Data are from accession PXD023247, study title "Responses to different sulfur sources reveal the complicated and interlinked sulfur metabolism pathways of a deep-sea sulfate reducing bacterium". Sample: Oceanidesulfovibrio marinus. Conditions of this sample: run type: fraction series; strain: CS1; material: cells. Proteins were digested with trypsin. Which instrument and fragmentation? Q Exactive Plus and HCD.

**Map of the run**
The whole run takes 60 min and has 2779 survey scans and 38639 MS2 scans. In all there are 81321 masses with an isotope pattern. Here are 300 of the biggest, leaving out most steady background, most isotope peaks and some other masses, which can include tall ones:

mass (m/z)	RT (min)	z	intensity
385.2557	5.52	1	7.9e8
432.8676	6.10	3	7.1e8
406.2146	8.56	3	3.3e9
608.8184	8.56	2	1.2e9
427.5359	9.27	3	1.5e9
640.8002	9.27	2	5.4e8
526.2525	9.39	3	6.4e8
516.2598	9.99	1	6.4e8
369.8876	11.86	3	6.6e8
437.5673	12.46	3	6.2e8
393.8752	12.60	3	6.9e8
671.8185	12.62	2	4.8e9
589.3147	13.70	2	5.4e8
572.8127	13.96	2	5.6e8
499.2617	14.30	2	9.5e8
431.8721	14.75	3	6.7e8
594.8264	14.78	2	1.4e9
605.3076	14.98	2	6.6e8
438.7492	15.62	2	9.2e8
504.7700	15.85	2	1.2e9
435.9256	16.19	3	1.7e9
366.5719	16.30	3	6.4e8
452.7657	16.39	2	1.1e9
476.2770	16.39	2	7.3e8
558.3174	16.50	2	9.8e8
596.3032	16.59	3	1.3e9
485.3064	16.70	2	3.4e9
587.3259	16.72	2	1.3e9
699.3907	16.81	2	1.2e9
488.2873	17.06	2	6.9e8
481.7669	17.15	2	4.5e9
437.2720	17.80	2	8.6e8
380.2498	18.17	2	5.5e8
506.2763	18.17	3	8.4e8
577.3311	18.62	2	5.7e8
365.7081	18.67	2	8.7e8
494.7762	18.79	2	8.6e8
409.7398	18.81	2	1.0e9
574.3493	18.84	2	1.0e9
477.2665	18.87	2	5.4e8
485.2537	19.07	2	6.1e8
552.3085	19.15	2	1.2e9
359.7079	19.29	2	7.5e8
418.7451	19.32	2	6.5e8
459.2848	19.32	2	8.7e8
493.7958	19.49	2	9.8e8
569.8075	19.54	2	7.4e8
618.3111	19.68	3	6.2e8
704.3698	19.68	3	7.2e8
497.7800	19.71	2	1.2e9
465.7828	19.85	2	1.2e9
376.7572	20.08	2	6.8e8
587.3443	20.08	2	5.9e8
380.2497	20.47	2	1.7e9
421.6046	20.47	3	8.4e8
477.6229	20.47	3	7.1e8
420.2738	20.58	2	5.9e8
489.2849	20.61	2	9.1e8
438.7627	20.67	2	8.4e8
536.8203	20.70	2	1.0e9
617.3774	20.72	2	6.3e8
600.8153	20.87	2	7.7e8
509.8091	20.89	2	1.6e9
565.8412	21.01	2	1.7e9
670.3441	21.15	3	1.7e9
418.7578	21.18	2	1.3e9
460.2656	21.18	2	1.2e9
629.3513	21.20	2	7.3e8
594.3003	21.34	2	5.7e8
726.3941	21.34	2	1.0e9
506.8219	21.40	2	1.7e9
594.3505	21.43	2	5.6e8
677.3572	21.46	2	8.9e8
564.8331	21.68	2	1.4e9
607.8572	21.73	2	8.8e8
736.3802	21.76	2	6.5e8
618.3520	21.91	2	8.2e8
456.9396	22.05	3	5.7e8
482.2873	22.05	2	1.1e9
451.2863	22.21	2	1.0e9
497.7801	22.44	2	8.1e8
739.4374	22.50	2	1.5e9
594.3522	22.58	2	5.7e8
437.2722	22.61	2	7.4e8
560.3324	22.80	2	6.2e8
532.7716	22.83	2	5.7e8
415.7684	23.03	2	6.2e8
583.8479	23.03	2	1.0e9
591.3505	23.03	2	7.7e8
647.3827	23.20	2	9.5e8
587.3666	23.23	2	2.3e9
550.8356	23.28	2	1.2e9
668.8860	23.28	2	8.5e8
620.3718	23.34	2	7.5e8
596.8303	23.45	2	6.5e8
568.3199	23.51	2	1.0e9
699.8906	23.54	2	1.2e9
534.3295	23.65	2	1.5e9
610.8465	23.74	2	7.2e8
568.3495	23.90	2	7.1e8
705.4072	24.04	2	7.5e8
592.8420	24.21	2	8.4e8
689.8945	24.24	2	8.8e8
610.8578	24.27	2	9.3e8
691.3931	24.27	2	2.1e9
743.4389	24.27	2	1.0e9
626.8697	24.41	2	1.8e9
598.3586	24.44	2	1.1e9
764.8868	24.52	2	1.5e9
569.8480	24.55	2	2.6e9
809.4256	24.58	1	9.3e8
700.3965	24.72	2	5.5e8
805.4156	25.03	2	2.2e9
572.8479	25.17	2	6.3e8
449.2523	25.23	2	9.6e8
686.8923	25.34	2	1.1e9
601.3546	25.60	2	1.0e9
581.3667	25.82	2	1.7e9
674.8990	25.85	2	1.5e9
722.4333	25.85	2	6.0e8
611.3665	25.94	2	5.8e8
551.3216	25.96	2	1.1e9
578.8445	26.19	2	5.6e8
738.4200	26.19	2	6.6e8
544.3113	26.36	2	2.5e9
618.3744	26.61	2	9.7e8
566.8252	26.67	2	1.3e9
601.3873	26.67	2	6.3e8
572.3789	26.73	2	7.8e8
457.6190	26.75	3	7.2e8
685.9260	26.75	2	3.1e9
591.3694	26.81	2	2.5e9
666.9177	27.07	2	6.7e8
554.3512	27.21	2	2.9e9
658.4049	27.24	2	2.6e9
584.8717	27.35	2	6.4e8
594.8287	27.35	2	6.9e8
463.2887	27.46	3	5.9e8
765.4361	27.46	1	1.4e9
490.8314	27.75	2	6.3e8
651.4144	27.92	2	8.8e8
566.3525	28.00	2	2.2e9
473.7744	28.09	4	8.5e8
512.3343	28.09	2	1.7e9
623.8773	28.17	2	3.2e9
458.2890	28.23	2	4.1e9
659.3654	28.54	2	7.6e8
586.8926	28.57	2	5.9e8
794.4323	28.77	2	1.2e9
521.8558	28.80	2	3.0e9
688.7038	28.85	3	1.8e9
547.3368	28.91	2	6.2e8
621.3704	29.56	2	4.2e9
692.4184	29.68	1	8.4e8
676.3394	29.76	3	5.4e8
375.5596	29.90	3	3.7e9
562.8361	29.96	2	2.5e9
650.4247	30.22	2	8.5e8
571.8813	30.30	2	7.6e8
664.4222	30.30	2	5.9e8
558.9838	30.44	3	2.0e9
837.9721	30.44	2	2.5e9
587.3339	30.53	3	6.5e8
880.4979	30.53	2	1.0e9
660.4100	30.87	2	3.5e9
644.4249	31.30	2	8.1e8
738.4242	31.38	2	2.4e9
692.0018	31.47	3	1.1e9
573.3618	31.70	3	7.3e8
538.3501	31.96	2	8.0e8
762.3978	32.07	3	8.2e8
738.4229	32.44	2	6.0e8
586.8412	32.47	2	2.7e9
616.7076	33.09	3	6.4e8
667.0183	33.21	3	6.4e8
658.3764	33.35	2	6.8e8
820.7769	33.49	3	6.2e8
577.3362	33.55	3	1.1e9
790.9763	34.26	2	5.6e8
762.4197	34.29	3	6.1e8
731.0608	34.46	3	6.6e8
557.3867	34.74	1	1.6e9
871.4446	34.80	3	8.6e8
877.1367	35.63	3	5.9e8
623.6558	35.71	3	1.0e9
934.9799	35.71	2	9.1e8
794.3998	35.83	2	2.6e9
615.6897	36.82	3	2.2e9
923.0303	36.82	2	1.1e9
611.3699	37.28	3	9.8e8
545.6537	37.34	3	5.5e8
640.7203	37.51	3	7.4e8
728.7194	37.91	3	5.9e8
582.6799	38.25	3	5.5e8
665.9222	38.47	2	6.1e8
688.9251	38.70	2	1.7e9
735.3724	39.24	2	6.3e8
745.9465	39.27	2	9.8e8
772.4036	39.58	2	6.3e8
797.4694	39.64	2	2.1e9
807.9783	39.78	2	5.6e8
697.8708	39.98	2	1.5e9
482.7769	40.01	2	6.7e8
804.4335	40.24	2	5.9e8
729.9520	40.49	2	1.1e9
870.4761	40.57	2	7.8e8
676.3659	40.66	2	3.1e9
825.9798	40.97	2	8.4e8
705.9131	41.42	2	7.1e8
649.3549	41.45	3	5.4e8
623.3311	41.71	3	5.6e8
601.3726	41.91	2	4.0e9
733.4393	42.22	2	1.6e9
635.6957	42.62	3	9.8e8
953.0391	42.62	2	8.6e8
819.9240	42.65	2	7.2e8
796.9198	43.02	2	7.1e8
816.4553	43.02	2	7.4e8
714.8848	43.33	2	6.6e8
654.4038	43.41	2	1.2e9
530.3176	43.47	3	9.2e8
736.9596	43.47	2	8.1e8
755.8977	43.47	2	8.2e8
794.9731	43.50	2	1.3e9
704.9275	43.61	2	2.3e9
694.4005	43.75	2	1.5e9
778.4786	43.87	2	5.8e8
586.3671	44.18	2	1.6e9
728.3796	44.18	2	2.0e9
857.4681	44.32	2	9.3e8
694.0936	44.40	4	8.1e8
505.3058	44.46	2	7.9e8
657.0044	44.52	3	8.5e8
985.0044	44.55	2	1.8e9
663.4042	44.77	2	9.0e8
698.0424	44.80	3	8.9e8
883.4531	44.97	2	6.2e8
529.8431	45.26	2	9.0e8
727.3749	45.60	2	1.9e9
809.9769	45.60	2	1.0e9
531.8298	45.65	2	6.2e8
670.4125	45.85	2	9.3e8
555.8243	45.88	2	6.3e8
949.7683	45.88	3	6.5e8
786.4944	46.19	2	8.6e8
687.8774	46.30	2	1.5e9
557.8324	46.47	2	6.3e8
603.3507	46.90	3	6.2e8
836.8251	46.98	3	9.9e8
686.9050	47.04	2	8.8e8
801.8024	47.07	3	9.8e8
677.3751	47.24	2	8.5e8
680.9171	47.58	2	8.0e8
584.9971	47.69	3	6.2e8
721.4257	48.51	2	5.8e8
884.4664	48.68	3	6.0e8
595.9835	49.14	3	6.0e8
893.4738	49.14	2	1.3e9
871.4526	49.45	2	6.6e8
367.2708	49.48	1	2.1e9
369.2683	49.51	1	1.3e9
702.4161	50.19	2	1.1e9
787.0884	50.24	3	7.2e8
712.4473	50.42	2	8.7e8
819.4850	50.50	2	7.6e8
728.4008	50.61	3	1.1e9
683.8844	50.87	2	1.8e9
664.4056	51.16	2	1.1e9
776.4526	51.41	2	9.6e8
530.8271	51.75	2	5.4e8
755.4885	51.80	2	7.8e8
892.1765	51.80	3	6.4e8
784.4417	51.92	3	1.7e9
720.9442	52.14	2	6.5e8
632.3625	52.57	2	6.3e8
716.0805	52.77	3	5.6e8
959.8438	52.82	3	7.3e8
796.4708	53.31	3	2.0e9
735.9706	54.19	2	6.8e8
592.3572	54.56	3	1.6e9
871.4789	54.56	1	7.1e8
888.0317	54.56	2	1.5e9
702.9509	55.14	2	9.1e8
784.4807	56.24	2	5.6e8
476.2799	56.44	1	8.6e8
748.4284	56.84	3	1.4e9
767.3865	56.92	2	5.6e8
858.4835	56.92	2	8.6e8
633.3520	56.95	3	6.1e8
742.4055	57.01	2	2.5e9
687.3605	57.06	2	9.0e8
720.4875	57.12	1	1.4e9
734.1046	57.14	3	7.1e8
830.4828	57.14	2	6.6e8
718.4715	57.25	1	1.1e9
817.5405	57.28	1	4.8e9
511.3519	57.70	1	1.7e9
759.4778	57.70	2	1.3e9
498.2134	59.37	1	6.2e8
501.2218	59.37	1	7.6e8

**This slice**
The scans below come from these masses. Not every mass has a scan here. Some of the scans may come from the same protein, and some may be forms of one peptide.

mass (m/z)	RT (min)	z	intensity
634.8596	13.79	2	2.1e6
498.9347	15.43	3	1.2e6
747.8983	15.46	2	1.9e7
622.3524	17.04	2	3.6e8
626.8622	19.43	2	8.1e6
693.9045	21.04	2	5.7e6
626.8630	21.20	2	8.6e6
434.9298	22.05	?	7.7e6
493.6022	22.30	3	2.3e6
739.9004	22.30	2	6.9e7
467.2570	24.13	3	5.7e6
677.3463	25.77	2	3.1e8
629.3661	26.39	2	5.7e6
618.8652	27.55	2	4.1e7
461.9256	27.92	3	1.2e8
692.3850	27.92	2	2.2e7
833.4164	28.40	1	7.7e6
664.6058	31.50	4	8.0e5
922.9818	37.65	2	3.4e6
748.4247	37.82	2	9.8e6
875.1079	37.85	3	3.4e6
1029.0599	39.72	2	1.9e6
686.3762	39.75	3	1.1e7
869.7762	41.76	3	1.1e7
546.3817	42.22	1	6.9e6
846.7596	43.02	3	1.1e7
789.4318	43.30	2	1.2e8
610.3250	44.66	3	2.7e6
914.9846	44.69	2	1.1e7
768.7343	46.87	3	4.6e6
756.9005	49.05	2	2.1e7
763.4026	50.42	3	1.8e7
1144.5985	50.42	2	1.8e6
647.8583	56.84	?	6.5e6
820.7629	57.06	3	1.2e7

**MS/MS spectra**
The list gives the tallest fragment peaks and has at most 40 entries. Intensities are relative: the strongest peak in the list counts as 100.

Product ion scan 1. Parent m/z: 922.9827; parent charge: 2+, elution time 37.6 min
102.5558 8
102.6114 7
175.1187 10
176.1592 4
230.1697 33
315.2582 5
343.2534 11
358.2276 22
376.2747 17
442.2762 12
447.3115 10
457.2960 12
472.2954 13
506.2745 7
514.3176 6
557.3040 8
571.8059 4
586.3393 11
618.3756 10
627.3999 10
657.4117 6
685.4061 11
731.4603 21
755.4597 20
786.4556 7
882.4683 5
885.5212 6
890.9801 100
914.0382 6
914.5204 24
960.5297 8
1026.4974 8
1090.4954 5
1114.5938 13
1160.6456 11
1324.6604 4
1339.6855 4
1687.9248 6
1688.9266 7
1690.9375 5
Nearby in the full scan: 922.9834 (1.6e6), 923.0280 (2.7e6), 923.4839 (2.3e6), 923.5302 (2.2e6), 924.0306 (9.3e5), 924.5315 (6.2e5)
Annotation:
mz,ion
175.1187,y1
506.2745,y4
1090.4954,y9
358.2276,b1
457.2960,b2
514.3176,b3
627.3999,b4
755.4597,b5
1339.6855,b10
442.2762,y4-CH4SO
557.3040,y5-CH4SO
1026.4974,y9-CH4SO
1324.6604,y12-CH4SO
890.9801,prec-CH4SO^2
230.1697,whole tag
First choice: (+229.16)-QVGLQPAWDDM(+15.99)AIR
P(correct): 0.99
Probable second peptide in the scan: (+229.16)-LENVTVNDLGNAK(+229.16)/2 at m/z 923.03, with y1 376.2747, y2 447.3115, b2 472.2954, b3 586.3393, y4 618.3756, b4 685.4061, y5 731.4603, b5 786.4556, b6 885.5212, y7 960.5297, b8 1114.5938, y9 1160.6456

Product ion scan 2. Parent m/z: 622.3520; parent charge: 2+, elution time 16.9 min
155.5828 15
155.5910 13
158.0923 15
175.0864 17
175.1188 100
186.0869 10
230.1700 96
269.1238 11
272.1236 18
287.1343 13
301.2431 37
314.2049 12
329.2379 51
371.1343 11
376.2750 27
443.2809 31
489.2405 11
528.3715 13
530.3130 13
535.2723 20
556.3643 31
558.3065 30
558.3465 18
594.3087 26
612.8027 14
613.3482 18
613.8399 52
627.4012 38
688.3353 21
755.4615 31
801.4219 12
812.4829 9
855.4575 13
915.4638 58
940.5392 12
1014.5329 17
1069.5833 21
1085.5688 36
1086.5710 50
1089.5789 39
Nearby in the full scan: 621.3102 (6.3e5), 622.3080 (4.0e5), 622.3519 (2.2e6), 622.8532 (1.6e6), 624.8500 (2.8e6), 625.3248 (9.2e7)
Annotation:
mz,ion
175.1188,y1
489.2405,y4
688.3353,y6
801.4219,y7
915.4638,y8
329.2379,b1
443.2809,b2
556.3643,b3
627.4012,b4
755.4615,b5
812.4829,b6
940.5392,b7
1069.5833,b8
158.0923,y1-NH3
287.1343,y2-NH3
301.2431,a1
528.3715,a3
613.3482,prec-H2O^2
613.8399,prec-NH3^2
186.0869,int QG
230.1700,whole tag
First choice: (+229.16)-VNLAQGQER
P(correct): 0.99

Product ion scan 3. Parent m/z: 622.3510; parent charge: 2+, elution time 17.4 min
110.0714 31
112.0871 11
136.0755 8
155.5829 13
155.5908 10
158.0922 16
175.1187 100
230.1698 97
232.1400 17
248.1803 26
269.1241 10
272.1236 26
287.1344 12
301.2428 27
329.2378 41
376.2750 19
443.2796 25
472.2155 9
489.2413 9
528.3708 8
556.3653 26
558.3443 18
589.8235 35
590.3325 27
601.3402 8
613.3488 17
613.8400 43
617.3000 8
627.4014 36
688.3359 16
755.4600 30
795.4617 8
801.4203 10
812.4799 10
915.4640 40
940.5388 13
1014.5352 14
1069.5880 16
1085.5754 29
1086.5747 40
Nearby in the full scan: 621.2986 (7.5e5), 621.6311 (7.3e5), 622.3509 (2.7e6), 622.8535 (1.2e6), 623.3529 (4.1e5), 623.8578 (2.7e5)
The same precursor as scan 2. Recurring here: scan 2's b6, b7, b8, y1, y4, y6, y7 and y8.
Annotation:
mz,ion
175.1187,y1
489.2413,y4
617.3000,y5
688.3359,y6
801.4203,y7
915.4640,y8
329.2378,b1
443.2796,b2
556.3653,b3
627.4014,b4
755.4600,b5
812.4799,b6
940.5388,b7
1069.5880,b8
158.0922,y1-NH3
287.1344,y2-NH3
472.2155,y4-NH3
795.4617,b6-NH3
301.2428,a1
528.3708,a3
613.3488,prec-H2O^2
613.8400,prec-NH3^2
112.0871,immonium R-NH3
230.1698,whole tag
First choice: (+229.16)-VNLAQGQER
P(correct): 0.99

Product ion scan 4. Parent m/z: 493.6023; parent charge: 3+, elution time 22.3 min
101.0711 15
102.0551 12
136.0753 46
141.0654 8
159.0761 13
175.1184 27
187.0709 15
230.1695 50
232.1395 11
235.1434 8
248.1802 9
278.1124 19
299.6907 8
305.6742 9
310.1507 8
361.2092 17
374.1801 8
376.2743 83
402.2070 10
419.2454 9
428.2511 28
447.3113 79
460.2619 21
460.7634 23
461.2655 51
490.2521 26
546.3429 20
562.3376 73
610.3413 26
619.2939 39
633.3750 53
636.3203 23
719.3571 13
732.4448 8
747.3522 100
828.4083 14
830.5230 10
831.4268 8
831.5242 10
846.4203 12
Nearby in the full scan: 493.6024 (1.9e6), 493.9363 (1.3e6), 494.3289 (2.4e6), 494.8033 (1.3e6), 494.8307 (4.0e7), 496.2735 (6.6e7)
Annotation:
mz,ion
376.2743,y1
447.3113,y2
562.3376,y3
633.3750,y4
732.4448,y5
361.2092,b1
490.2521,b2
619.2939,b3
747.3522,b4
846.4203,b5
828.4083,b5-H2O
719.3571,a4
159.0761,int AD-CO
187.0709,int AD
101.0711,immonium Q
102.0551,immonium E
230.1695,whole tag
First choice: (+229.16)-MEEQVADAK(+229.16)
P(correct): 0.99

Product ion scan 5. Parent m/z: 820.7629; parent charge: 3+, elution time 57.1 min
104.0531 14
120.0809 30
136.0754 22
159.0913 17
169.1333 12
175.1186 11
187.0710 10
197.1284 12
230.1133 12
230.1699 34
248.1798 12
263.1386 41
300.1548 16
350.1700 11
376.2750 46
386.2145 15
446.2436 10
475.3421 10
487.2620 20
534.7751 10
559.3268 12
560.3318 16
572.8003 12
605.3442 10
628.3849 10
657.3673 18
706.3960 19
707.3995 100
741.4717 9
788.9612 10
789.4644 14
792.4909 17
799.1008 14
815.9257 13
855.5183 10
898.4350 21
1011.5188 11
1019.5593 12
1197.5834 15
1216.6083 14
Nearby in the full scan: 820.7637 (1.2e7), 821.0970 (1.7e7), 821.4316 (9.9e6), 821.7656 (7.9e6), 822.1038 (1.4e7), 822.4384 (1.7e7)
Annotation:
mz,ion
175.1186,y1
386.2145,y3
487.2620,y4
657.3673,y6
628.3849,b4
741.4717,b5
855.5183,b6
1216.6083,b9
104.0531,immonium M
230.1699,whole tag
First choice: (+229.16)-LVDALNMDDLVM(+15.99)DIGITPNR
P(correct): 0.90

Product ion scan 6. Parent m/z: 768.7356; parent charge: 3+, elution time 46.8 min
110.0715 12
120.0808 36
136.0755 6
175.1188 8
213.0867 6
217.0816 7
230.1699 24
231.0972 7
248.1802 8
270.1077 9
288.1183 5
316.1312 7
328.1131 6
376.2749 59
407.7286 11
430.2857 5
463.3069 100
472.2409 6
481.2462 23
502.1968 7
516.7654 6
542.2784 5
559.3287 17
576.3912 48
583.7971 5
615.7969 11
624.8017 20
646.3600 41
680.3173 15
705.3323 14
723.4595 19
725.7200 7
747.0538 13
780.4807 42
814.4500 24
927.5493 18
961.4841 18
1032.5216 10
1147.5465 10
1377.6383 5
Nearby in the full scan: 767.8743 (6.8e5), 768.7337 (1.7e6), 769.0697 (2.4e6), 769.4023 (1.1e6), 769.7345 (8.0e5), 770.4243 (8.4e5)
Annotation:
mz,ion
376.2749,y1
463.3069,y2
576.3912,y3
723.4595,y4
780.4807,y5
927.5493,y6
430.2857,b2
559.3287,b3
646.3600,b4
814.4500,b6
961.4841,b7
1032.5216,b8
1147.5465,b9
1377.6383,b11
213.0867,int TE-H2O
217.0816,int ES
231.0972,int TE
270.1077,int ADT-H2O
288.1183,int ADT
316.1312,int PAM(+15.99)
502.1968,int PAM(+15.99)AD
120.0808,immonium F
230.1699,whole tag
First choice: (+229.16)-SLESPAM(+15.99)ADTEFGFISK(+229.16)
P(correct): 0.99

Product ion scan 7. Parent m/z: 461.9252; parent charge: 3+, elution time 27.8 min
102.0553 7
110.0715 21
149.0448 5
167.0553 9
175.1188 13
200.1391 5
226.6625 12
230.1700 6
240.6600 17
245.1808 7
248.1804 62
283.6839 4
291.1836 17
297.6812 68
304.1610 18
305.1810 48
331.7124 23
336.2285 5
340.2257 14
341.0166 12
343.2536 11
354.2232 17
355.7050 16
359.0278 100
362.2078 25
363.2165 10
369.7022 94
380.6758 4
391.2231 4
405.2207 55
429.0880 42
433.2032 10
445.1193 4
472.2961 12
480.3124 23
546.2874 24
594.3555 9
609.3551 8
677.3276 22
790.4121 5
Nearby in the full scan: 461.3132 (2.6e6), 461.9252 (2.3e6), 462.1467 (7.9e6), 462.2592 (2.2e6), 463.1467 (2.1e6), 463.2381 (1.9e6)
Annotation:
mz,ion
175.1188,y1
304.1610,y2
433.2032,y3
546.2874,y4
677.3276,y5
790.4121,y6
343.2536,b1
480.3124,b2
240.6600,b2^2
594.3555,b3
297.6812,b3^2
354.2232,b4^2
102.0553,immonium E
110.0715,immonium H
230.1700,whole tag
First choice: (+229.16)-LHNLMIEER
P(correct): 0.99

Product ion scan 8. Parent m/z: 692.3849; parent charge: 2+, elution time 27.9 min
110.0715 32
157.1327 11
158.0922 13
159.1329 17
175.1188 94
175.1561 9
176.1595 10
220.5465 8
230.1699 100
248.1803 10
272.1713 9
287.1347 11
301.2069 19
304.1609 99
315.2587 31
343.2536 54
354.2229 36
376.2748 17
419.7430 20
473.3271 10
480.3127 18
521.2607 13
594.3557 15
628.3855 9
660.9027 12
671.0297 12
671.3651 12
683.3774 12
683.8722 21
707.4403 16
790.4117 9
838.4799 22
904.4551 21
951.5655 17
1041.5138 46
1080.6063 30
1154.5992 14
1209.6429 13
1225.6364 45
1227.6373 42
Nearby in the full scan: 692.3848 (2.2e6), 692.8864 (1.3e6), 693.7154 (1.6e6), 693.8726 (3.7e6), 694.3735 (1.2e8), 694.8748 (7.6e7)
The same neutral mass as scan 7, in a different charge state and at about the same time. The peaks in common include that scan's b1, b2, b3, b4^2, y1, y2 and y6.
Annotation:
mz,ion
175.1188,y1
304.1609,y2
790.4117,y6
904.4551,y7
1041.5138,y8
521.2607,y8^2
343.2536,b1
480.3127,b2
594.3557,b3
707.4403,b4
354.2229,b4^2
838.4799,b5
419.7430,b5^2
951.5655,b6
1080.6063,b7
1209.6429,b8
158.0922,y1-NH3
287.1347,y2-NH3
315.2587,a1
683.3774,prec-H2O^2
683.8722,prec-NH3^2
110.0715,immonium H
230.1699,whole tag
First choice: (+229.16)-LHNLMIEER
P(correct): 0.99

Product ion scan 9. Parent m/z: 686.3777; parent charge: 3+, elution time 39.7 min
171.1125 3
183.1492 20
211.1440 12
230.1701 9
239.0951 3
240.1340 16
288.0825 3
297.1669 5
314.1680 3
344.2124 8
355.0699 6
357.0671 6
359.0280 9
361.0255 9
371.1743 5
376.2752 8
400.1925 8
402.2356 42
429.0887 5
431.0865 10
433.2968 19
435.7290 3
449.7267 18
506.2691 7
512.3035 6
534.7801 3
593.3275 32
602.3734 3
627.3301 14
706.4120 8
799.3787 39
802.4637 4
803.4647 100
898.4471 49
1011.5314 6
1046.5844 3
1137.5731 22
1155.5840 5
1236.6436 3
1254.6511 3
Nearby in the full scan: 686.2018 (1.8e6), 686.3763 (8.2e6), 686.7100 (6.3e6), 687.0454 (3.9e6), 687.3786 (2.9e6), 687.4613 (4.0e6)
Annotation:
mz,ion
376.2752,y1
433.2968,y2
593.3275,y3
297.1669,y3^2
706.4120,y4
803.4647,y5
402.2356,y5^2
1046.5844,y8
344.2124,b1
512.3035,b3
627.3301,b4
799.3787,b6
898.4471,b7
1011.5314,b8
1155.5840,b10
1254.6511,b11
1137.5731,b10-H2O
1236.6436,b11-H2O
171.1125,int IG
183.1492,int PL-CO
211.1440,int PL
288.0825,int N(+0.98)GD
371.1743,int PLC(+57.02)
230.1701,whole tag
First choice: (+229.16)-NPAN(+0.98)GDVIGSVPLC(+57.02)GK(+229.16)
P(correct): 0.99

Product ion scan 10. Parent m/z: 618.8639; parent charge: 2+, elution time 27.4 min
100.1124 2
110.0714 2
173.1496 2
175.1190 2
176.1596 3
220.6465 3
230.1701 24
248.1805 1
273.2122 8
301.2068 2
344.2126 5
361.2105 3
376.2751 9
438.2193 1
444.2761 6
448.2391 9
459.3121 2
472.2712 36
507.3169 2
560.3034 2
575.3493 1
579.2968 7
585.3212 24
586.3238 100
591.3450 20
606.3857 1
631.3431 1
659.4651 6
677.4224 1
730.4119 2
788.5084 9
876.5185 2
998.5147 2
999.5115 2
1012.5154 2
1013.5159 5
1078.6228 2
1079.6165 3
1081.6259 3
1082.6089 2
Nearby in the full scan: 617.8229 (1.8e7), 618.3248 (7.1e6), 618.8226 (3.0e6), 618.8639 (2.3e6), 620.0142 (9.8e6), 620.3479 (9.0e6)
Annotation:
mz,ion
376.2751,y1
507.3169,y2
606.3857,y3
677.4224,y4
876.5185,y6
361.2105,b1
560.3034,b3
631.3431,b4
730.4119,b5
230.1701,whole tag
First choice: (+229.16)-MAQAVMK(+229.16)
P(correct): 0.90

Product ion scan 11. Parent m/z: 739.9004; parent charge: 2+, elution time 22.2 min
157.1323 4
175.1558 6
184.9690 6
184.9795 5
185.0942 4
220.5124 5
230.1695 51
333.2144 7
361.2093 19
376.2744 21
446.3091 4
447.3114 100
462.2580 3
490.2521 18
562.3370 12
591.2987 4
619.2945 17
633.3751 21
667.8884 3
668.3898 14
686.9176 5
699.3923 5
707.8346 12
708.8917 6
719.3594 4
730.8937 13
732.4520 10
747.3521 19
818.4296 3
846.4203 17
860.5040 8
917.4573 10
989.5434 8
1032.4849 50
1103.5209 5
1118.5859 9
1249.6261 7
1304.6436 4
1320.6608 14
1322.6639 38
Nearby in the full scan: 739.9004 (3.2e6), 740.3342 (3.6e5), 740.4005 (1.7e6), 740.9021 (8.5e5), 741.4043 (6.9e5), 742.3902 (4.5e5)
The same neutral mass as scan 4, at another charge and at about the same time. The peaks in common include that scan's b2, b3, b4, b5, y1, y2, y3 and y4.
Annotation:
mz,ion
376.2744,y1
447.3114,y2
562.3370,y3
633.3751,y4
860.5040,y6
989.5434,y7
1118.5859,y8
361.2093,b1
490.2521,b2
619.2945,b3
747.3521,b4
846.4203,b5
917.4573,b6
1032.4849,b7
1103.5209,b8
333.2144,a1
462.2580,a2
591.2987,a3
719.3594,a4
818.4296,a5
730.8937,prec-H2O^2
230.1695,whole tag
First choice: (+229.16)-MEEQVADAK(+229.16)
P(correct): 0.99

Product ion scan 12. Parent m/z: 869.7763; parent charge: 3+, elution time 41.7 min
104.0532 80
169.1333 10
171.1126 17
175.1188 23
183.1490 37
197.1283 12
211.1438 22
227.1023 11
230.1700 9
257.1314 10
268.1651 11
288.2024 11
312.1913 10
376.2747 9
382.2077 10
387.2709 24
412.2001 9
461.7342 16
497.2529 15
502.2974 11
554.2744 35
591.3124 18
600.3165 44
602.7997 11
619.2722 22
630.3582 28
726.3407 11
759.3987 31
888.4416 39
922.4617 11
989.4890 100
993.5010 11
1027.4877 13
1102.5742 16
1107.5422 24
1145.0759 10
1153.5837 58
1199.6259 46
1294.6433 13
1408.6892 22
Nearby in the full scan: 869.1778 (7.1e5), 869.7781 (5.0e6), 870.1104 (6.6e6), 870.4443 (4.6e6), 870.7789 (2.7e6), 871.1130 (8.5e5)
Annotation:
mz,ion
175.1188,y1
288.2024,y2
387.2709,y3
502.2974,y4
630.3582,y5
759.3987,y6
888.4416,y7
989.4890,y8
1102.5742,y9
1199.6259,y10
600.3165,y10^2
1153.5837,y20^2
171.1126,b2
1027.4877,b9
1294.6433,b12
1408.6892,b13
591.3124,y10-H2O^2
1145.0759,y20-NH3^2
169.1333,int VP-CO
183.1490,int PL-CO
197.1283,int VP
211.1438,int PL
227.1023,int PE
268.1651,int PVA
312.1913,int PLT
382.2077,int PVAN
726.3407,int PEEDRV
104.0532,immonium M
First choice: LGMPEEDRVPVANPLTEEQDVLR
P(correct): 0.99

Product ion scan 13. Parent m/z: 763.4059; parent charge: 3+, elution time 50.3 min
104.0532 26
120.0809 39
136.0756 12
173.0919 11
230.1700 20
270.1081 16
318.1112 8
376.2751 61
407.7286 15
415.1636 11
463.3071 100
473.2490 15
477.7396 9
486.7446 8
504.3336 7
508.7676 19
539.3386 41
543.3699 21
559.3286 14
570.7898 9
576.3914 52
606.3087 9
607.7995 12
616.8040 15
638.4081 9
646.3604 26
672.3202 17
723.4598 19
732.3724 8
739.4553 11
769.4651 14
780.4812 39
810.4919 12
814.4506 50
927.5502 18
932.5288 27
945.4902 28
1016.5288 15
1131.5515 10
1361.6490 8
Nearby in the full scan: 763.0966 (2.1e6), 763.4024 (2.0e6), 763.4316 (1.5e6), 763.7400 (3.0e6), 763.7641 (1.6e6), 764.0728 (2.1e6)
Relative to scan 6, this peptide measures about 15.99 Da lighter. Shared peaks include scan 6's b4, b6, y1, y2, y3, y4, y5 and y6. Moved by the same mass: scan 6's b7 to 945.4902, b8 to 1016.5288, b9 to 1131.5515, b11 to 1361.6490.
Annotation:
mz,ion
376.2751,y1
463.3071,y2
576.3914,y3
723.4598,y4
780.4812,y5
927.5502,y6
559.3286,b3
646.3604,b4
814.4506,b6
945.4902,b7
1016.5288,b8
1131.5515,b9
1361.6490,b11
318.1112,int MAD
104.0532,immonium M
120.0809,immonium F
230.1700,whole tag
First choice: (+229.16)-SLESPAMADTEFGFISK(+229.16)
P(correct): 0.99

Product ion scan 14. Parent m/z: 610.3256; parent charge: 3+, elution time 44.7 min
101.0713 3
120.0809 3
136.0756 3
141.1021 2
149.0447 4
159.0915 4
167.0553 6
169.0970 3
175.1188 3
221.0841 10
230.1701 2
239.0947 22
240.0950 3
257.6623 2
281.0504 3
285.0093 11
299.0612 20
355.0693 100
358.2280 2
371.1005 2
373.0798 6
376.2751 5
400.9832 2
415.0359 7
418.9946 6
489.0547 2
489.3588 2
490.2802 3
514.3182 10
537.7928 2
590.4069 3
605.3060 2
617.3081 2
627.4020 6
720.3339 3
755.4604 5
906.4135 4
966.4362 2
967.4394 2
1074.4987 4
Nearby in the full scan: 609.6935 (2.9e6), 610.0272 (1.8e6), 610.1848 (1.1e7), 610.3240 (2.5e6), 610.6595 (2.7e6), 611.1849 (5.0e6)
Compared with scan 1, this peptide measures about 16.00 Da lighter. Recurring here: scan 1's b1, b3, b4, b5 and y1. Moved by the same mass: that scan's y4 to 490.2802, y9 to 1074.4987.
Annotation:
mz,ion
175.1188,y1
490.2802,y4
605.3060,y5
720.3339,y6
906.4135,y7
1074.4987,y9
358.2280,b1
514.3182,b3
627.4020,b4
755.4604,b5
101.0713,immonium Q
159.0915,immonium W
230.1701,whole tag
First choice: (+229.16)-QVGLQPAWDDMAIR
P(correct): 0.99

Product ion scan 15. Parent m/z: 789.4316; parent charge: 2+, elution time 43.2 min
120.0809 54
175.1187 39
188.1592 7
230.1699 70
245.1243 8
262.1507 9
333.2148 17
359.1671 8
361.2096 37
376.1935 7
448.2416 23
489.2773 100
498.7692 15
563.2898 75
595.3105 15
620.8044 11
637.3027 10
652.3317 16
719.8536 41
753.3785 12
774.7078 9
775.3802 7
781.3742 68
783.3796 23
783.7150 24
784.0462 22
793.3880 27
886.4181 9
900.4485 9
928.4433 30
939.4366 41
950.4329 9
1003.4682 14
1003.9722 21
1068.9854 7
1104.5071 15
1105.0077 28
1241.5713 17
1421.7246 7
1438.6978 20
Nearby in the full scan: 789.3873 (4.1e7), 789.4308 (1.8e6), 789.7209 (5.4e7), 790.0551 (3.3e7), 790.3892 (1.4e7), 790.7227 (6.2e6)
Annotation:
mz,ion
175.1187,y1
793.3880,b5
775.3802,b5-H2O
120.0809,immonium F
230.1699,whole tag
First choice: (+229.16)-EETFGPVAPVFR
P(correct): 0.60

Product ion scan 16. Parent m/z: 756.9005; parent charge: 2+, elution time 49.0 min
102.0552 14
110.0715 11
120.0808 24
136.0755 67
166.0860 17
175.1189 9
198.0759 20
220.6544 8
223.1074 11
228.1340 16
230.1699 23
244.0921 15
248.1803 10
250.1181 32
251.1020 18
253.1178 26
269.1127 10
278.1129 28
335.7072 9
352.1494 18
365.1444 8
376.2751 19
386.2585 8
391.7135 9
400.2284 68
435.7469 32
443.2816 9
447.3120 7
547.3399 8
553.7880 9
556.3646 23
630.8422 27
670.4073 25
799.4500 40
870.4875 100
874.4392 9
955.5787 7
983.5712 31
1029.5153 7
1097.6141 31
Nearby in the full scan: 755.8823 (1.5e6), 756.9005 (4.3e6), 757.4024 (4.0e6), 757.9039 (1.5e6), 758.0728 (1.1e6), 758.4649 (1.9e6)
Annotation:
mz,ion
166.0860,y1
253.1178,y2
386.2585,b2
443.2816,b3
556.3646,b4
670.4073,b5
799.4500,b6
870.4875,b7
983.5712,b8
1097.6141,b9
955.5787,a8
223.1074,int YS-CO
228.1340,int LN
244.0921,int NE
250.1181,int NY-CO
251.1020,int YS
278.1129,int NY
365.1444,int NYS
102.0552,immonium E
120.0808,immonium F
136.0755,immonium Y
230.1699,whole tag
First choice: (+229.16)-GVGLNEAINYSF
P(correct): 0.99

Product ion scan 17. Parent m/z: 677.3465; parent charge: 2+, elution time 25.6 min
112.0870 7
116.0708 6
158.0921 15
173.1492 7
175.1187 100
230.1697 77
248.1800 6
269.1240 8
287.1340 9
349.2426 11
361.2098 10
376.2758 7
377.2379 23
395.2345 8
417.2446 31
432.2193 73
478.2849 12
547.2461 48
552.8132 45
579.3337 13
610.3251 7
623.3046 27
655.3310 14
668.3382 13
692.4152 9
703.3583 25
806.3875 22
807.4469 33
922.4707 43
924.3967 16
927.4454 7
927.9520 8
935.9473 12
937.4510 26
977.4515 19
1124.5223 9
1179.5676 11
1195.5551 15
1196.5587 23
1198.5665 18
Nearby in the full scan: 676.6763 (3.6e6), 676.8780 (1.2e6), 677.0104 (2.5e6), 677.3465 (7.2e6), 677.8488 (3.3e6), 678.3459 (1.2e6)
Annotation:
mz,ion
175.1187,y1
432.2193,y3
547.2461,y4
977.4515,y8
377.2379,b1
478.2849,b2
579.3337,b3
692.4152,b4
807.4469,b5
922.4707,b6
1179.5676,b8
158.0921,y1-NH3
287.1340,y2-NH3
349.2426,a1
668.3382,prec-H2O^2
112.0870,immonium R-NH3
230.1697,whole tag
First choice: (+229.16)-FTTLDDQER
P(correct): 0.99

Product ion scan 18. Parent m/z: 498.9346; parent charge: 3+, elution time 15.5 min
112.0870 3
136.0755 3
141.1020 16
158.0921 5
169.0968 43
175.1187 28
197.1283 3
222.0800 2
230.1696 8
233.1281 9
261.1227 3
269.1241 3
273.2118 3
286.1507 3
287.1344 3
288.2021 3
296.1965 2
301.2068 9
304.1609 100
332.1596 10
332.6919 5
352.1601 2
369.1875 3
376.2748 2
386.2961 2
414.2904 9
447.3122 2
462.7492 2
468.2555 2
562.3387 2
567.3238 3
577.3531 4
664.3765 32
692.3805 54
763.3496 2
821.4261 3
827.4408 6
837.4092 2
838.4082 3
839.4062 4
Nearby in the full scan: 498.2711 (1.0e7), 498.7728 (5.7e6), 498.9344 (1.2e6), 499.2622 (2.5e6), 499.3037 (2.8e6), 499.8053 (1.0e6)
Compared with scan 11, this peptide measures about 16.00 Da heavier. Shared peaks include that scan's y1, y2 and y3. Moved by the same mass: that scan's b4 to 763.3496.
Annotation:
mz,ion
376.2748,y1
447.3122,y2
562.3387,y3
763.3496,b4
230.1696,whole tag
First choice: (+229.16)-M(+15.99)EEQVADAK(+229.16)
P(correct): 0.75

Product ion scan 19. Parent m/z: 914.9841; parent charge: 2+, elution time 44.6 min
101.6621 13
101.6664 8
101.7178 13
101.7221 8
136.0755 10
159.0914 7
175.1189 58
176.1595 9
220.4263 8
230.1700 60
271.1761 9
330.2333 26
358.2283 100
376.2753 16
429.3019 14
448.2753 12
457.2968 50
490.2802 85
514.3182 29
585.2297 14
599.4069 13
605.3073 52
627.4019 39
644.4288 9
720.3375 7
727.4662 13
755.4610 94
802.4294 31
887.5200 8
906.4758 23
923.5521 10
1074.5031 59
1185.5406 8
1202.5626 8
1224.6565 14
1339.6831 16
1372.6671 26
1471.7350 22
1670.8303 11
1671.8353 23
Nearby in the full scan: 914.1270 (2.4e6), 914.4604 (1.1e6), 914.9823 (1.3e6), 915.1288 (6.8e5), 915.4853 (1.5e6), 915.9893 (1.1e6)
Same neutral mass as scan 14, in a different charge state and at about the same time. The peaks in common include scan 14's b3, b4, b5, y1, y4, y5, y6 and y9.
Annotation:
mz,ion
175.1189,y1
490.2802,y4
605.3073,y5
720.3375,y6
1074.5031,y9
1202.5626,y10
1372.6671,y12
1471.7350,y13
358.2283,b1
457.2968,b2
514.3182,b3
627.4019,b4
755.4610,b5
923.5521,b7
1224.6565,b9
1339.6831,b10
271.1761,y2-NH3
1185.5406,y10-NH3
330.2333,a1
429.3019,a2
599.4069,a4
727.4662,a5
906.4758,prec-NH3^2
585.2297,int PAWDD
159.0914,immonium W
230.1700,whole tag
First choice: (+229.16)-QVGLQPAWDDMAIR
P(correct): 0.99

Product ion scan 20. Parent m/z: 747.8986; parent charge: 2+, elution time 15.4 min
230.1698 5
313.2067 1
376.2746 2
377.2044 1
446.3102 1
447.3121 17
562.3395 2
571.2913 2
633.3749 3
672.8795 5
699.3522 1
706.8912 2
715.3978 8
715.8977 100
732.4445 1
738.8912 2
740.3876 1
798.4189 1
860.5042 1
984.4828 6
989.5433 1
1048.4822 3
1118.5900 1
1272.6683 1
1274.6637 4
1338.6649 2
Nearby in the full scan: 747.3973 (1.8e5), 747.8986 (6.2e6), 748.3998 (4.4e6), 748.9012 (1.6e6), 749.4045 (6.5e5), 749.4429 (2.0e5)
Relative to scan 11, this peptide measures about 16.00 Da heavier. Shared peaks include scan 11's y1, y2, y3, y4, y6, y7 and y8. Shifted by that mass: that scan's b1 to 377.2044, b7 to 1048.4822.
Annotation:
mz,ion
376.2746,y1
447.3121,y2
562.3395,y3
633.3749,y4
732.4445,y5
860.5042,y6
989.5433,y7
1118.5900,y8
377.2044,b1
1048.4822,b7
571.2913,b3-CH4SO
699.3522,b4-CH4SO
798.4189,b5-CH4SO
984.4828,b7-CH4SO
715.8977,prec-CH4SO^2
738.8912,prec-H2O^2
230.1698,whole tag
First choice: (+229.16)-M(+15.99)EEQVADAK(+229.16)
P(correct): 0.99

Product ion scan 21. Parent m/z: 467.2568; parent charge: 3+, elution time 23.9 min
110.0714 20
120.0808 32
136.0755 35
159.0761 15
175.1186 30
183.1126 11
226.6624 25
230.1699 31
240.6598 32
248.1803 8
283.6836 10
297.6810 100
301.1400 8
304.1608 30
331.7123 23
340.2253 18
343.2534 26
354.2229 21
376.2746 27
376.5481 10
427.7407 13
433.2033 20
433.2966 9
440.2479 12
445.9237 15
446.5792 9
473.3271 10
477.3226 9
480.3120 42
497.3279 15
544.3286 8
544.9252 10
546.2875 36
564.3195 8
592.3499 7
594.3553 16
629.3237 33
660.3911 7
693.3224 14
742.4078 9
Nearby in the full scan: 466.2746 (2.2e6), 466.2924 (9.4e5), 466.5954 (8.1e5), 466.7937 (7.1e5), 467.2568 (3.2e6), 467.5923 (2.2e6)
Relative to scan 8, this peptide measures about 15.99 Da heavier. Shared peaks include scan 8's b1, b2, b3, b4^2, y1 and y2. Moved by the same mass, divided by the ion's charge: scan 8's b5^2 to 427.7407.
Annotation:
mz,ion
175.1186,y1
304.1608,y2
433.2033,y3
546.2875,y4
693.3224,y5
343.2534,b1
480.3120,b2
240.6598,b2^2
594.3553,b3
297.6810,b3^2
354.2229,b4^2
427.7407,b5^2
629.3237,y5-CH4SO
742.4078,y6-CH4SO
445.9237,prec-CH4SO^3
110.0714,immonium H
230.1699,whole tag
First choice: (+229.16)-LHNLM(+15.99)IEER
P(correct): 0.99

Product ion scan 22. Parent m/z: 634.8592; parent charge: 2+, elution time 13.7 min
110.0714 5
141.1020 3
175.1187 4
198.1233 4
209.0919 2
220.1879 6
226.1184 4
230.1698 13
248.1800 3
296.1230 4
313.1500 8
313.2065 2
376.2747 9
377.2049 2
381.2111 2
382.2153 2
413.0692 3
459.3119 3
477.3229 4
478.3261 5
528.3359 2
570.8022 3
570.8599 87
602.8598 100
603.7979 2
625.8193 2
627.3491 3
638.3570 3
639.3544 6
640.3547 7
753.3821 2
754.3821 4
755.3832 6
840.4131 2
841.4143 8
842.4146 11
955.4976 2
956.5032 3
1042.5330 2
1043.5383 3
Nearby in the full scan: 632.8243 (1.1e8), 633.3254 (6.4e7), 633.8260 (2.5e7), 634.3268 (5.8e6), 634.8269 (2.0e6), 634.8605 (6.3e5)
Annotation:
mz,ion
376.2747,y1
377.2049,b1
459.3119,y2-CH4SO
602.8598,prec-CH4SO^2
230.1698,whole tag
First choice: (+229.16)-M(+15.99)AQAVM(+15.99)K(+229.16)
P(correct): 0.90

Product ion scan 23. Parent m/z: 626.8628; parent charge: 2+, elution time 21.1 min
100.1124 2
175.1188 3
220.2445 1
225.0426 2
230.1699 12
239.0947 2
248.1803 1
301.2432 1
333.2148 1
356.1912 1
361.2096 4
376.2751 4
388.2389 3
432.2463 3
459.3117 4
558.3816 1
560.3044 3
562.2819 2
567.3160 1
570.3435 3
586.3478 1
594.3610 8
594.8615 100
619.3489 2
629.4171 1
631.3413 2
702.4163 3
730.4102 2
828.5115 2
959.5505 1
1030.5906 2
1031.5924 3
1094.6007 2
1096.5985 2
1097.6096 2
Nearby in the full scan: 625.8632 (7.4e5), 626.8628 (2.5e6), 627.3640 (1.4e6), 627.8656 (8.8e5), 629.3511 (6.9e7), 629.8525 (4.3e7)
Against scan 10, the neutral mass is about 16.00 Da heavier. The peaks in common include that scan's b1, b3, b4, b5 and y1.
Annotation:
mz,ion
376.2751,y1
361.2096,b1
432.2463,b2
560.3044,b3
631.3413,b4
730.4102,b5
459.3117,y2-CH4SO
558.3816,y3-CH4SO
629.4171,y4-CH4SO
828.5115,y6-CH4SO
333.2148,a1
702.4163,a5
594.8615,prec-CH4SO^2
230.1699,whole tag
First choice: (+229.16)-MAQAVM(+15.99)K(+229.16)
P(correct): 0.90

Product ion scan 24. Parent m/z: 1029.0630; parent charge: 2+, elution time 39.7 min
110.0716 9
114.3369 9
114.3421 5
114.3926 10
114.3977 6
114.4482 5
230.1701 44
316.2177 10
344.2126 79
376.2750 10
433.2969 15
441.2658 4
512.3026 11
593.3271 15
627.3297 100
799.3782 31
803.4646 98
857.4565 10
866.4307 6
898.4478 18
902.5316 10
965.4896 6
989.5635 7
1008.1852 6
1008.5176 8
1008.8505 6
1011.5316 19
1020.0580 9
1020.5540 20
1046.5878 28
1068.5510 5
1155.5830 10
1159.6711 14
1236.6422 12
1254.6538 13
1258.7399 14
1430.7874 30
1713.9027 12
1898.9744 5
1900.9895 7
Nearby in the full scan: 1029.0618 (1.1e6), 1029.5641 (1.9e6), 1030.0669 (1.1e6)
The same neutral mass as scan 9, at another charge and at about the same time. Shared peaks include scan 9's b8, b10, b11, y1, y2, y3, y5 and y8.
Annotation:
mz,ion
376.2750,y1
433.2969,y2
593.3271,y3
803.4646,y5
902.5316,y6
989.5635,y7
1046.5878,y8
1159.6711,y9
1258.7399,y10
1430.7874,y12
1713.9027,y15
857.4565,y15^2
344.2126,b1
441.2658,b2
512.3026,b3
627.3297,b4
799.3782,b6
898.4478,b7
1011.5316,b8
1068.5510,b9
1155.5830,b10
1254.6538,b11
1236.6422,b11-H2O
316.2177,a1
1020.0580,prec-H2O^2
1020.5540,prec-NH3^2
230.1701,whole tag
First choice: (+229.16)-NPAN(+0.98)GDVIGSVPLC(+57.02)GK(+229.16)
P(correct): 0.99

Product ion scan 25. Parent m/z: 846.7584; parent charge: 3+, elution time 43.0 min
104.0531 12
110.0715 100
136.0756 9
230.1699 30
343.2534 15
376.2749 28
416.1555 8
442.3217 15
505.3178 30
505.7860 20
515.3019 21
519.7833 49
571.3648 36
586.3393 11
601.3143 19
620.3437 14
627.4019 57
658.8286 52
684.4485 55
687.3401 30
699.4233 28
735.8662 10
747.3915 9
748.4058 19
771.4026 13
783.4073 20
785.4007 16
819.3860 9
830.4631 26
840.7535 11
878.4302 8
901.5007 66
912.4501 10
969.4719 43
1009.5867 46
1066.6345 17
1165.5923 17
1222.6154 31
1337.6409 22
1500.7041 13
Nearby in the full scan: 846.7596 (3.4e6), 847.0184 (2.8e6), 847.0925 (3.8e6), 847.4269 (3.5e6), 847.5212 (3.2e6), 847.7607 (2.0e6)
Annotation:
mz,ion
376.2749,y1
505.3178,y2
620.3437,y3
783.4073,y4
912.4501,y5
969.4719,y6
1165.5923,y8
1222.6154,y9
1337.6409,y10
1500.7041,y11
819.3860,y12^2
515.3019,b3
586.3393,b4
699.4233,b5
830.4631,b6
901.5007,b7
519.7833,b8^2
601.3143,b9^2
658.8286,b10^2
687.3401,b11^2
735.8662,b12^2
785.4007,b13^2
878.4302,b15^2
840.7535,prec-H2O^3
416.1555,int HYD
104.0531,immonium M
110.0715,immonium H
136.0756,immonium Y
230.1699,whole tag
First choice: (+229.16)-GLDAIMAHYDGPVGEYDEK(+229.16)
P(correct): 0.98

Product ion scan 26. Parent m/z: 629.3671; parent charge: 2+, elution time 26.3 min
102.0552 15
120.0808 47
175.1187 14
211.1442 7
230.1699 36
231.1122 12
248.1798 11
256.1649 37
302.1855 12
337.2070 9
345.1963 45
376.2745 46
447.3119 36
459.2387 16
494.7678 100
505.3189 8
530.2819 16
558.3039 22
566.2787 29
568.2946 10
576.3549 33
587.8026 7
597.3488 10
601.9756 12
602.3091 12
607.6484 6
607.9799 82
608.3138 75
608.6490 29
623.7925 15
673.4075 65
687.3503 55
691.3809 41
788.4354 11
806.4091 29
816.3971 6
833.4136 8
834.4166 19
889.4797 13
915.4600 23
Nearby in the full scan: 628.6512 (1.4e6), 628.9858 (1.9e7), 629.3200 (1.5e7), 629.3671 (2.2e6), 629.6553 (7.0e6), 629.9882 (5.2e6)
Annotation:
mz,ion
376.2745,y1
505.3189,y2
576.3549,y3
673.4075,y4
788.4354,y5
889.4797,y6
256.1649,b3
102.0552,immonium E
230.1699,whole tag
First choice: AALLTDPAEK(+229.16)
P(correct): 0.99

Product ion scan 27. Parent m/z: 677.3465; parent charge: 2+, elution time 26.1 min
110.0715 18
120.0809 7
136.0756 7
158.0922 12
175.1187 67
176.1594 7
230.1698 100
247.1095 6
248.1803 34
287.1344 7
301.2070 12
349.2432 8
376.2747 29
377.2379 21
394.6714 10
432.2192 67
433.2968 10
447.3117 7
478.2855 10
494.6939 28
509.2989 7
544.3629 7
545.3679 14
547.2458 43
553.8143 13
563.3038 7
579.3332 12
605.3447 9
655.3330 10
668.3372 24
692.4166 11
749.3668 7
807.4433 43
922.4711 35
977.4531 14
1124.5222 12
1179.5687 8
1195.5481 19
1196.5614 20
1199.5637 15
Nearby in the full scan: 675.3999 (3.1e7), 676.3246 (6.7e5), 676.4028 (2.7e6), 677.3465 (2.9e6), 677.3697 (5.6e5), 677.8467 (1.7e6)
The same precursor as scan 17. Recurring here: scan 17's b4, b5, b6, b8, y1, y3, y4 and y8.
Annotation:
mz,ion
175.1187,y1
432.2192,y3
547.2458,y4
977.4531,y8
377.2379,b1
478.2855,b2
579.3332,b3
692.4166,b4
807.4433,b5
922.4711,b6
1179.5687,b8
158.0922,y1-NH3
287.1344,y2-NH3
349.2432,a1
668.3372,prec-H2O^2
120.0809,immonium F
230.1698,whole tag
First choice: (+229.16)-FTTLDDQER
P(correct): 0.99

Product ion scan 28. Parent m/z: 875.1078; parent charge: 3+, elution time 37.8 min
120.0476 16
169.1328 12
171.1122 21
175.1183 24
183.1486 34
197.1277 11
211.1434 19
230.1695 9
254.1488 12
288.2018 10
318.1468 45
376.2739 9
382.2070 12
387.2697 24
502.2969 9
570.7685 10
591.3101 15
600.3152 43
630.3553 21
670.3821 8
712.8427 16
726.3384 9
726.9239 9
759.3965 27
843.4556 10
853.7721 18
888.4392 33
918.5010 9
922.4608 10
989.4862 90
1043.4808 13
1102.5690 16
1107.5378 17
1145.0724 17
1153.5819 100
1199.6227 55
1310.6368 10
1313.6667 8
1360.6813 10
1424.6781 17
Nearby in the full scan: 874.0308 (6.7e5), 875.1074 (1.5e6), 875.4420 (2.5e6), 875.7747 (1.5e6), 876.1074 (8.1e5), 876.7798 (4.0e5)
Against scan 12, the neutral mass is about 15.99 Da heavier. The peaks in common include that scan's y5, y6, y7, y8, y9, y10, y10^2 and y20^2. Shifted by that mass: scan 12's b9 to 1043.4808, b12 to 1310.6368, b13 to 1424.6781.
Annotation:
mz,ion
175.1183,y1
288.2018,y2
387.2697,y3
502.2969,y4
630.3553,y5
759.3965,y6
888.4392,y7
989.4862,y8
1102.5690,y9
1199.6227,y10
600.3152,y10^2
1313.6667,y11
918.5010,y16^2
1153.5819,y20^2
171.1122,b2
318.1468,b3
1043.4808,b9
570.7685,b10^2
1310.6368,b12
1424.6781,b13
712.8427,b13^2
591.3101,y10-H2O^2
1145.0724,y20-NH3^2
254.1488,b3-CH4SO
1360.6813,b13-CH4SO
853.7721,prec-CH4SO^3
169.1328,int VP-CO
183.1486,int PL-CO
197.1277,int VP
211.1434,int PL
382.2070,int PVAN
726.3384,int PEEDRV
First choice: LGM(+15.99)PEEDRVPVANPLTEEQDVLR
P(correct): 0.99

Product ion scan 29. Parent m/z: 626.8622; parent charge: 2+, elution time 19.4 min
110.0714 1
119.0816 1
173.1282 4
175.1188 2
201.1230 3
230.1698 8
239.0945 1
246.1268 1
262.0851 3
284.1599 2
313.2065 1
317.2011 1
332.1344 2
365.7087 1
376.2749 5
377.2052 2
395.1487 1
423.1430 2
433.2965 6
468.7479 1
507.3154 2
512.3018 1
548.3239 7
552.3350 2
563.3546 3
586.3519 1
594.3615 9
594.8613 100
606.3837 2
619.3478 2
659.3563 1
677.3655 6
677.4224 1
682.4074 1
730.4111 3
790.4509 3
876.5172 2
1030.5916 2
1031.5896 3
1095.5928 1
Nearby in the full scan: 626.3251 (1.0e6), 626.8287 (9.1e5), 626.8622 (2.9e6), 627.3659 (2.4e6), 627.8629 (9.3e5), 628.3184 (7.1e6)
Relative to scan 10, the neutral mass is about 16.00 Da heavier. Recurring here: that scan's y1, y2, y3, y4 and y6. Moved by the same mass: that scan's b1 to 377.2052.
Annotation:
mz,ion
376.2749,y1
507.3154,y2
606.3837,y3
677.4224,y4
876.5172,y6
377.2052,b1
512.3018,b3-CH4SO
682.4074,b5-CH4SO
594.8613,prec-CH4SO^2
230.1698,whole tag
First choice: (+229.16)-M(+15.99)AQAVMK(+229.16)
P(correct): 0.90

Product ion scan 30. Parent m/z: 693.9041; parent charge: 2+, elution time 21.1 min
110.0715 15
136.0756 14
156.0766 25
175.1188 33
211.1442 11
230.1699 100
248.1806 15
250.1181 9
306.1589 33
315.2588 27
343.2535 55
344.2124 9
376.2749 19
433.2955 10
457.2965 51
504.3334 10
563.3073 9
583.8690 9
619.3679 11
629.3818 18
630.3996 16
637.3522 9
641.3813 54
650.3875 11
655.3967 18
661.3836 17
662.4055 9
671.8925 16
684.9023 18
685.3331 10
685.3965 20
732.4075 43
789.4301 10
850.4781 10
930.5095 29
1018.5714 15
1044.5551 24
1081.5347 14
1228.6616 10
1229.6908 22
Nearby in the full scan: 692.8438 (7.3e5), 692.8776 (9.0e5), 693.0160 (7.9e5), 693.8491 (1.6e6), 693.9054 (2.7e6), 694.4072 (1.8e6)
Annotation:
mz,ion
732.4075,y5
930.5095,y7
1044.5551,y8
343.2535,b1
457.2965,b2
655.3967,b4
583.8690,b7^2
641.3813,b8^2
315.2588,a1
684.9023,prec-H2O^2
230.1699,whole tag
First choice: (+229.16)-INPTPGK(+229.16)DS
P(correct): 0.80

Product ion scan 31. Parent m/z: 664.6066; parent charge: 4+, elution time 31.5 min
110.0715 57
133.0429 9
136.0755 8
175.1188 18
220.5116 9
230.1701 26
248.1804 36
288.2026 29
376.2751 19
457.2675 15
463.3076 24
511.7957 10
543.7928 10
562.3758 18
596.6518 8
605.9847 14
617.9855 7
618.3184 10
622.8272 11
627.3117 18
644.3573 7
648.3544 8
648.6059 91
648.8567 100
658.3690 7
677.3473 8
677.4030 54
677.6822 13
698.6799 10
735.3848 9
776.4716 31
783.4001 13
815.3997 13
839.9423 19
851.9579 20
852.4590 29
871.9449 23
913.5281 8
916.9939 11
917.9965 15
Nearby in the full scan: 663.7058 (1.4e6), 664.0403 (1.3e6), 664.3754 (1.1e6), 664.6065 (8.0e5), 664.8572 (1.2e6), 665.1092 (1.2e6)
Annotation:
mz,ion
376.2751,y1
463.3076,y2
562.3758,y3
677.4030,y4
776.4716,y5
913.5281,y6
457.2675,y6^2
543.7928,b7^2
622.8272,b9^2
735.3848,b11^2
815.3997,b12^2
871.9449,b13^2
627.3117,b14^3
698.6799,b16^3
648.6059,prec-CH4SO^4
110.0715,immonium H
133.0429,immonium C(cam)
230.1701,whole tag
648.8567,prec-CH4SO^4 iso1
First choice: (+229.16)-M(+15.99)ELVRPDASPQC(+57.02)LHVDVSK(+229.16)
P(correct): 0.99

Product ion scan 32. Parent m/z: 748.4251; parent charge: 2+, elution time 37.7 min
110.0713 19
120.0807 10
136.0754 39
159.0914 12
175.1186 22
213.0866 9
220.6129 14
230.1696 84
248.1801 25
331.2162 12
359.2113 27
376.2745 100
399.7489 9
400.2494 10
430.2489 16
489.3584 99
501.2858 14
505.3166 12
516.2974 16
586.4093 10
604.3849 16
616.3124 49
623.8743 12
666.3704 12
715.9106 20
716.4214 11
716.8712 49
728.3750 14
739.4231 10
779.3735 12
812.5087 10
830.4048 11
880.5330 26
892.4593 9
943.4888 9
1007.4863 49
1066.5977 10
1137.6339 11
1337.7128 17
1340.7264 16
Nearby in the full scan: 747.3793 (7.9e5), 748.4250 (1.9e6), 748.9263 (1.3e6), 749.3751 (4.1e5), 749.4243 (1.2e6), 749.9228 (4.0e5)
Annotation:
mz,ion
376.2745,y1
489.3584,y2
604.3849,y3
880.5330,y5
1066.5977,y7
1137.6339,y8
359.2113,b1
430.2489,b2
501.2858,b3
616.3124,b4
779.3735,b5
892.4593,b6
1007.4863,b7
331.2162,a1
739.4231,prec-H2O^2
136.0754,immonium Y
230.1696,whole tag
First choice: (+229.16)-EAADYLDIK(+229.16)
P(correct): 0.99

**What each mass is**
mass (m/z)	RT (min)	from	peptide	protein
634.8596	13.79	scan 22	(+229.16)-M(+15.99)AQAVM(+15.99)K(+229.16)	pheT
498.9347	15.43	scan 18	(+229.16)-M(+15.99)EEQVADAK(+229.16) (uncertain)	NAD-dependent succinate-semialdehyde dehydrogenase (A0ABX6NEH9), if the peptide is right
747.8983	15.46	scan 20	(+229.16)-M(+15.99)EEQVADAK(+229.16)	NAD-dependent succinate-semialdehyde dehydrogenase (A0ABX6NEH9)
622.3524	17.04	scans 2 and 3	(+229.16)-VNLAQGQER	pheT
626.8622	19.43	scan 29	(+229.16)-M(+15.99)AQAVMK(+229.16)	pheT
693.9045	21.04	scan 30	(+229.16)-INPTPGK(+229.16)DS (uncertain)	Pyridoxamine 5'-phosphate oxidase family protein (A0ABX6NHM3), if the peptide is right
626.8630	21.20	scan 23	(+229.16)-MAQAVM(+15.99)K(+229.16)	pheT
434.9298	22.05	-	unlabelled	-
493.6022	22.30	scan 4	(+229.16)-MEEQVADAK(+229.16)	NAD-dependent succinate-semialdehyde dehydrogenase (A0ABX6NEH9)
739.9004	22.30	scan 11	(+229.16)-MEEQVADAK(+229.16)	NAD-dependent succinate-semialdehyde dehydrogenase (A0ABX6NEH9)
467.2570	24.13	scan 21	(+229.16)-LHNLM(+15.99)IEER	NAD-dependent succinate-semialdehyde dehydrogenase (A0ABX6NEH9)
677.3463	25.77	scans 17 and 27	(+229.16)-FTTLDDQER	pheT
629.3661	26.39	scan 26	AALLTDPAEK(+229.16)	Pyridoxamine 5'-phosphate oxidase family protein (A0ABX6NHM3)
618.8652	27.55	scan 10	(+229.16)-MAQAVMK(+229.16)	pheT
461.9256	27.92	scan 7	(+229.16)-LHNLMIEER	NAD-dependent succinate-semialdehyde dehydrogenase (A0ABX6NEH9)
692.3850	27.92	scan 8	(+229.16)-LHNLMIEER	NAD-dependent succinate-semialdehyde dehydrogenase (A0ABX6NEH9)
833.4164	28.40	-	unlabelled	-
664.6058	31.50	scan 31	(+229.16)-M(+15.99)ELVRPDASPQC(+57.02)LHVDVSK(+229.16)	Uncharacterized protein (A0ABX6NKQ1)
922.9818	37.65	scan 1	(+229.16)-QVGLQPAWDDM(+15.99)AIR	Uncharacterized protein (A0ABX6NKQ1)
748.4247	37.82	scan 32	(+229.16)-EAADYLDIK(+229.16)	pheT
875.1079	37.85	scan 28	LGM(+15.99)PEEDRVPVANPLTEEQDVLR	pheT
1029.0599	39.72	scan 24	(+229.16)-NPAN(+0.98)GDVIGSVPLC(+57.02)GK(+229.16)	NAD-dependent succinate-semialdehyde dehydrogenase (A0ABX6NEH9)
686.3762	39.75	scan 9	(+229.16)-NPAN(+0.98)GDVIGSVPLC(+57.02)GK(+229.16)	NAD-dependent succinate-semialdehyde dehydrogenase (A0ABX6NEH9)
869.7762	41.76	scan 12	LGMPEEDRVPVANPLTEEQDVLR	pheT
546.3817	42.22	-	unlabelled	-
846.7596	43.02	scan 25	(+229.16)-GLDAIMAHYDGPVGEYDEK(+229.16)	Pyridoxamine 5'-phosphate oxidase family protein (A0ABX6NHM3)
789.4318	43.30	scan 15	(+229.16)-EETFGPVAPVFR (uncertain)	NAD-dependent succinate-semialdehyde dehydrogenase (A0ABX6NEH9), if the peptide is right
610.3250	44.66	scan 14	(+229.16)-QVGLQPAWDDMAIR	Uncharacterized protein (A0ABX6NKQ1)
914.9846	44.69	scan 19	(+229.16)-QVGLQPAWDDMAIR	Uncharacterized protein (A0ABX6NKQ1)
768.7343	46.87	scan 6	(+229.16)-SLESPAM(+15.99)ADTEFGFISK(+229.16)	pheT
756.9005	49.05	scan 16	(+229.16)-GVGLNEAINYSF	pheT
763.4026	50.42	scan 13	(+229.16)-SLESPAMADTEFGFISK(+229.16)	pheT
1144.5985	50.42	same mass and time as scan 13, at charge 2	(+229.16)-SLESPAMADTEFGFISK(+229.16)	pheT
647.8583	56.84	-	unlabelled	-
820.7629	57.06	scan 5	(+229.16)-LVDALNMDDLVM(+15.99)DIGITPNR	pheT

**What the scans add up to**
- Scans 1, 14, 19 and 31: 2 peptides of Uncharacterized protein (E8L03_06230, A0ABX6NKQ1). These scans cover residues 1-19 and 355-368 of its 390 residues.
- Scans 2, 3, 5, 6, 10, 12, 13, 16, 17, 22, 23, 27, 28, 29 and 32: 8 peptides of Phenylalanine--tRNA ligase beta subunit (pheT, A0ABX6NKZ4). These scans cover residues 147-166, 293-301, 491-507, 514-525, 534-556, 569-577, 621-629 and 798-804 of its 810 residues.
- Scans 4, 7, 8, 9, 11, 20, 21 and 24: 3 peptides of NAD-dependent succinate-semialdehyde dehydrogenase (E8L03_07105, A0ABX6NEH9). These scans cover residues 32-47, 79-87 and 340-348 of its 485 residues. Scans 15 and 18 may belong here too.
- Scans 25 and 26: 2 peptides of Pyridoxamine 5'-phosphate oxidase family protein (E8L03_11725, A0ABX6NHM3). These scans cover residues 102-111 and 114-132 of its 159 residues. Scan 30 may belong here too.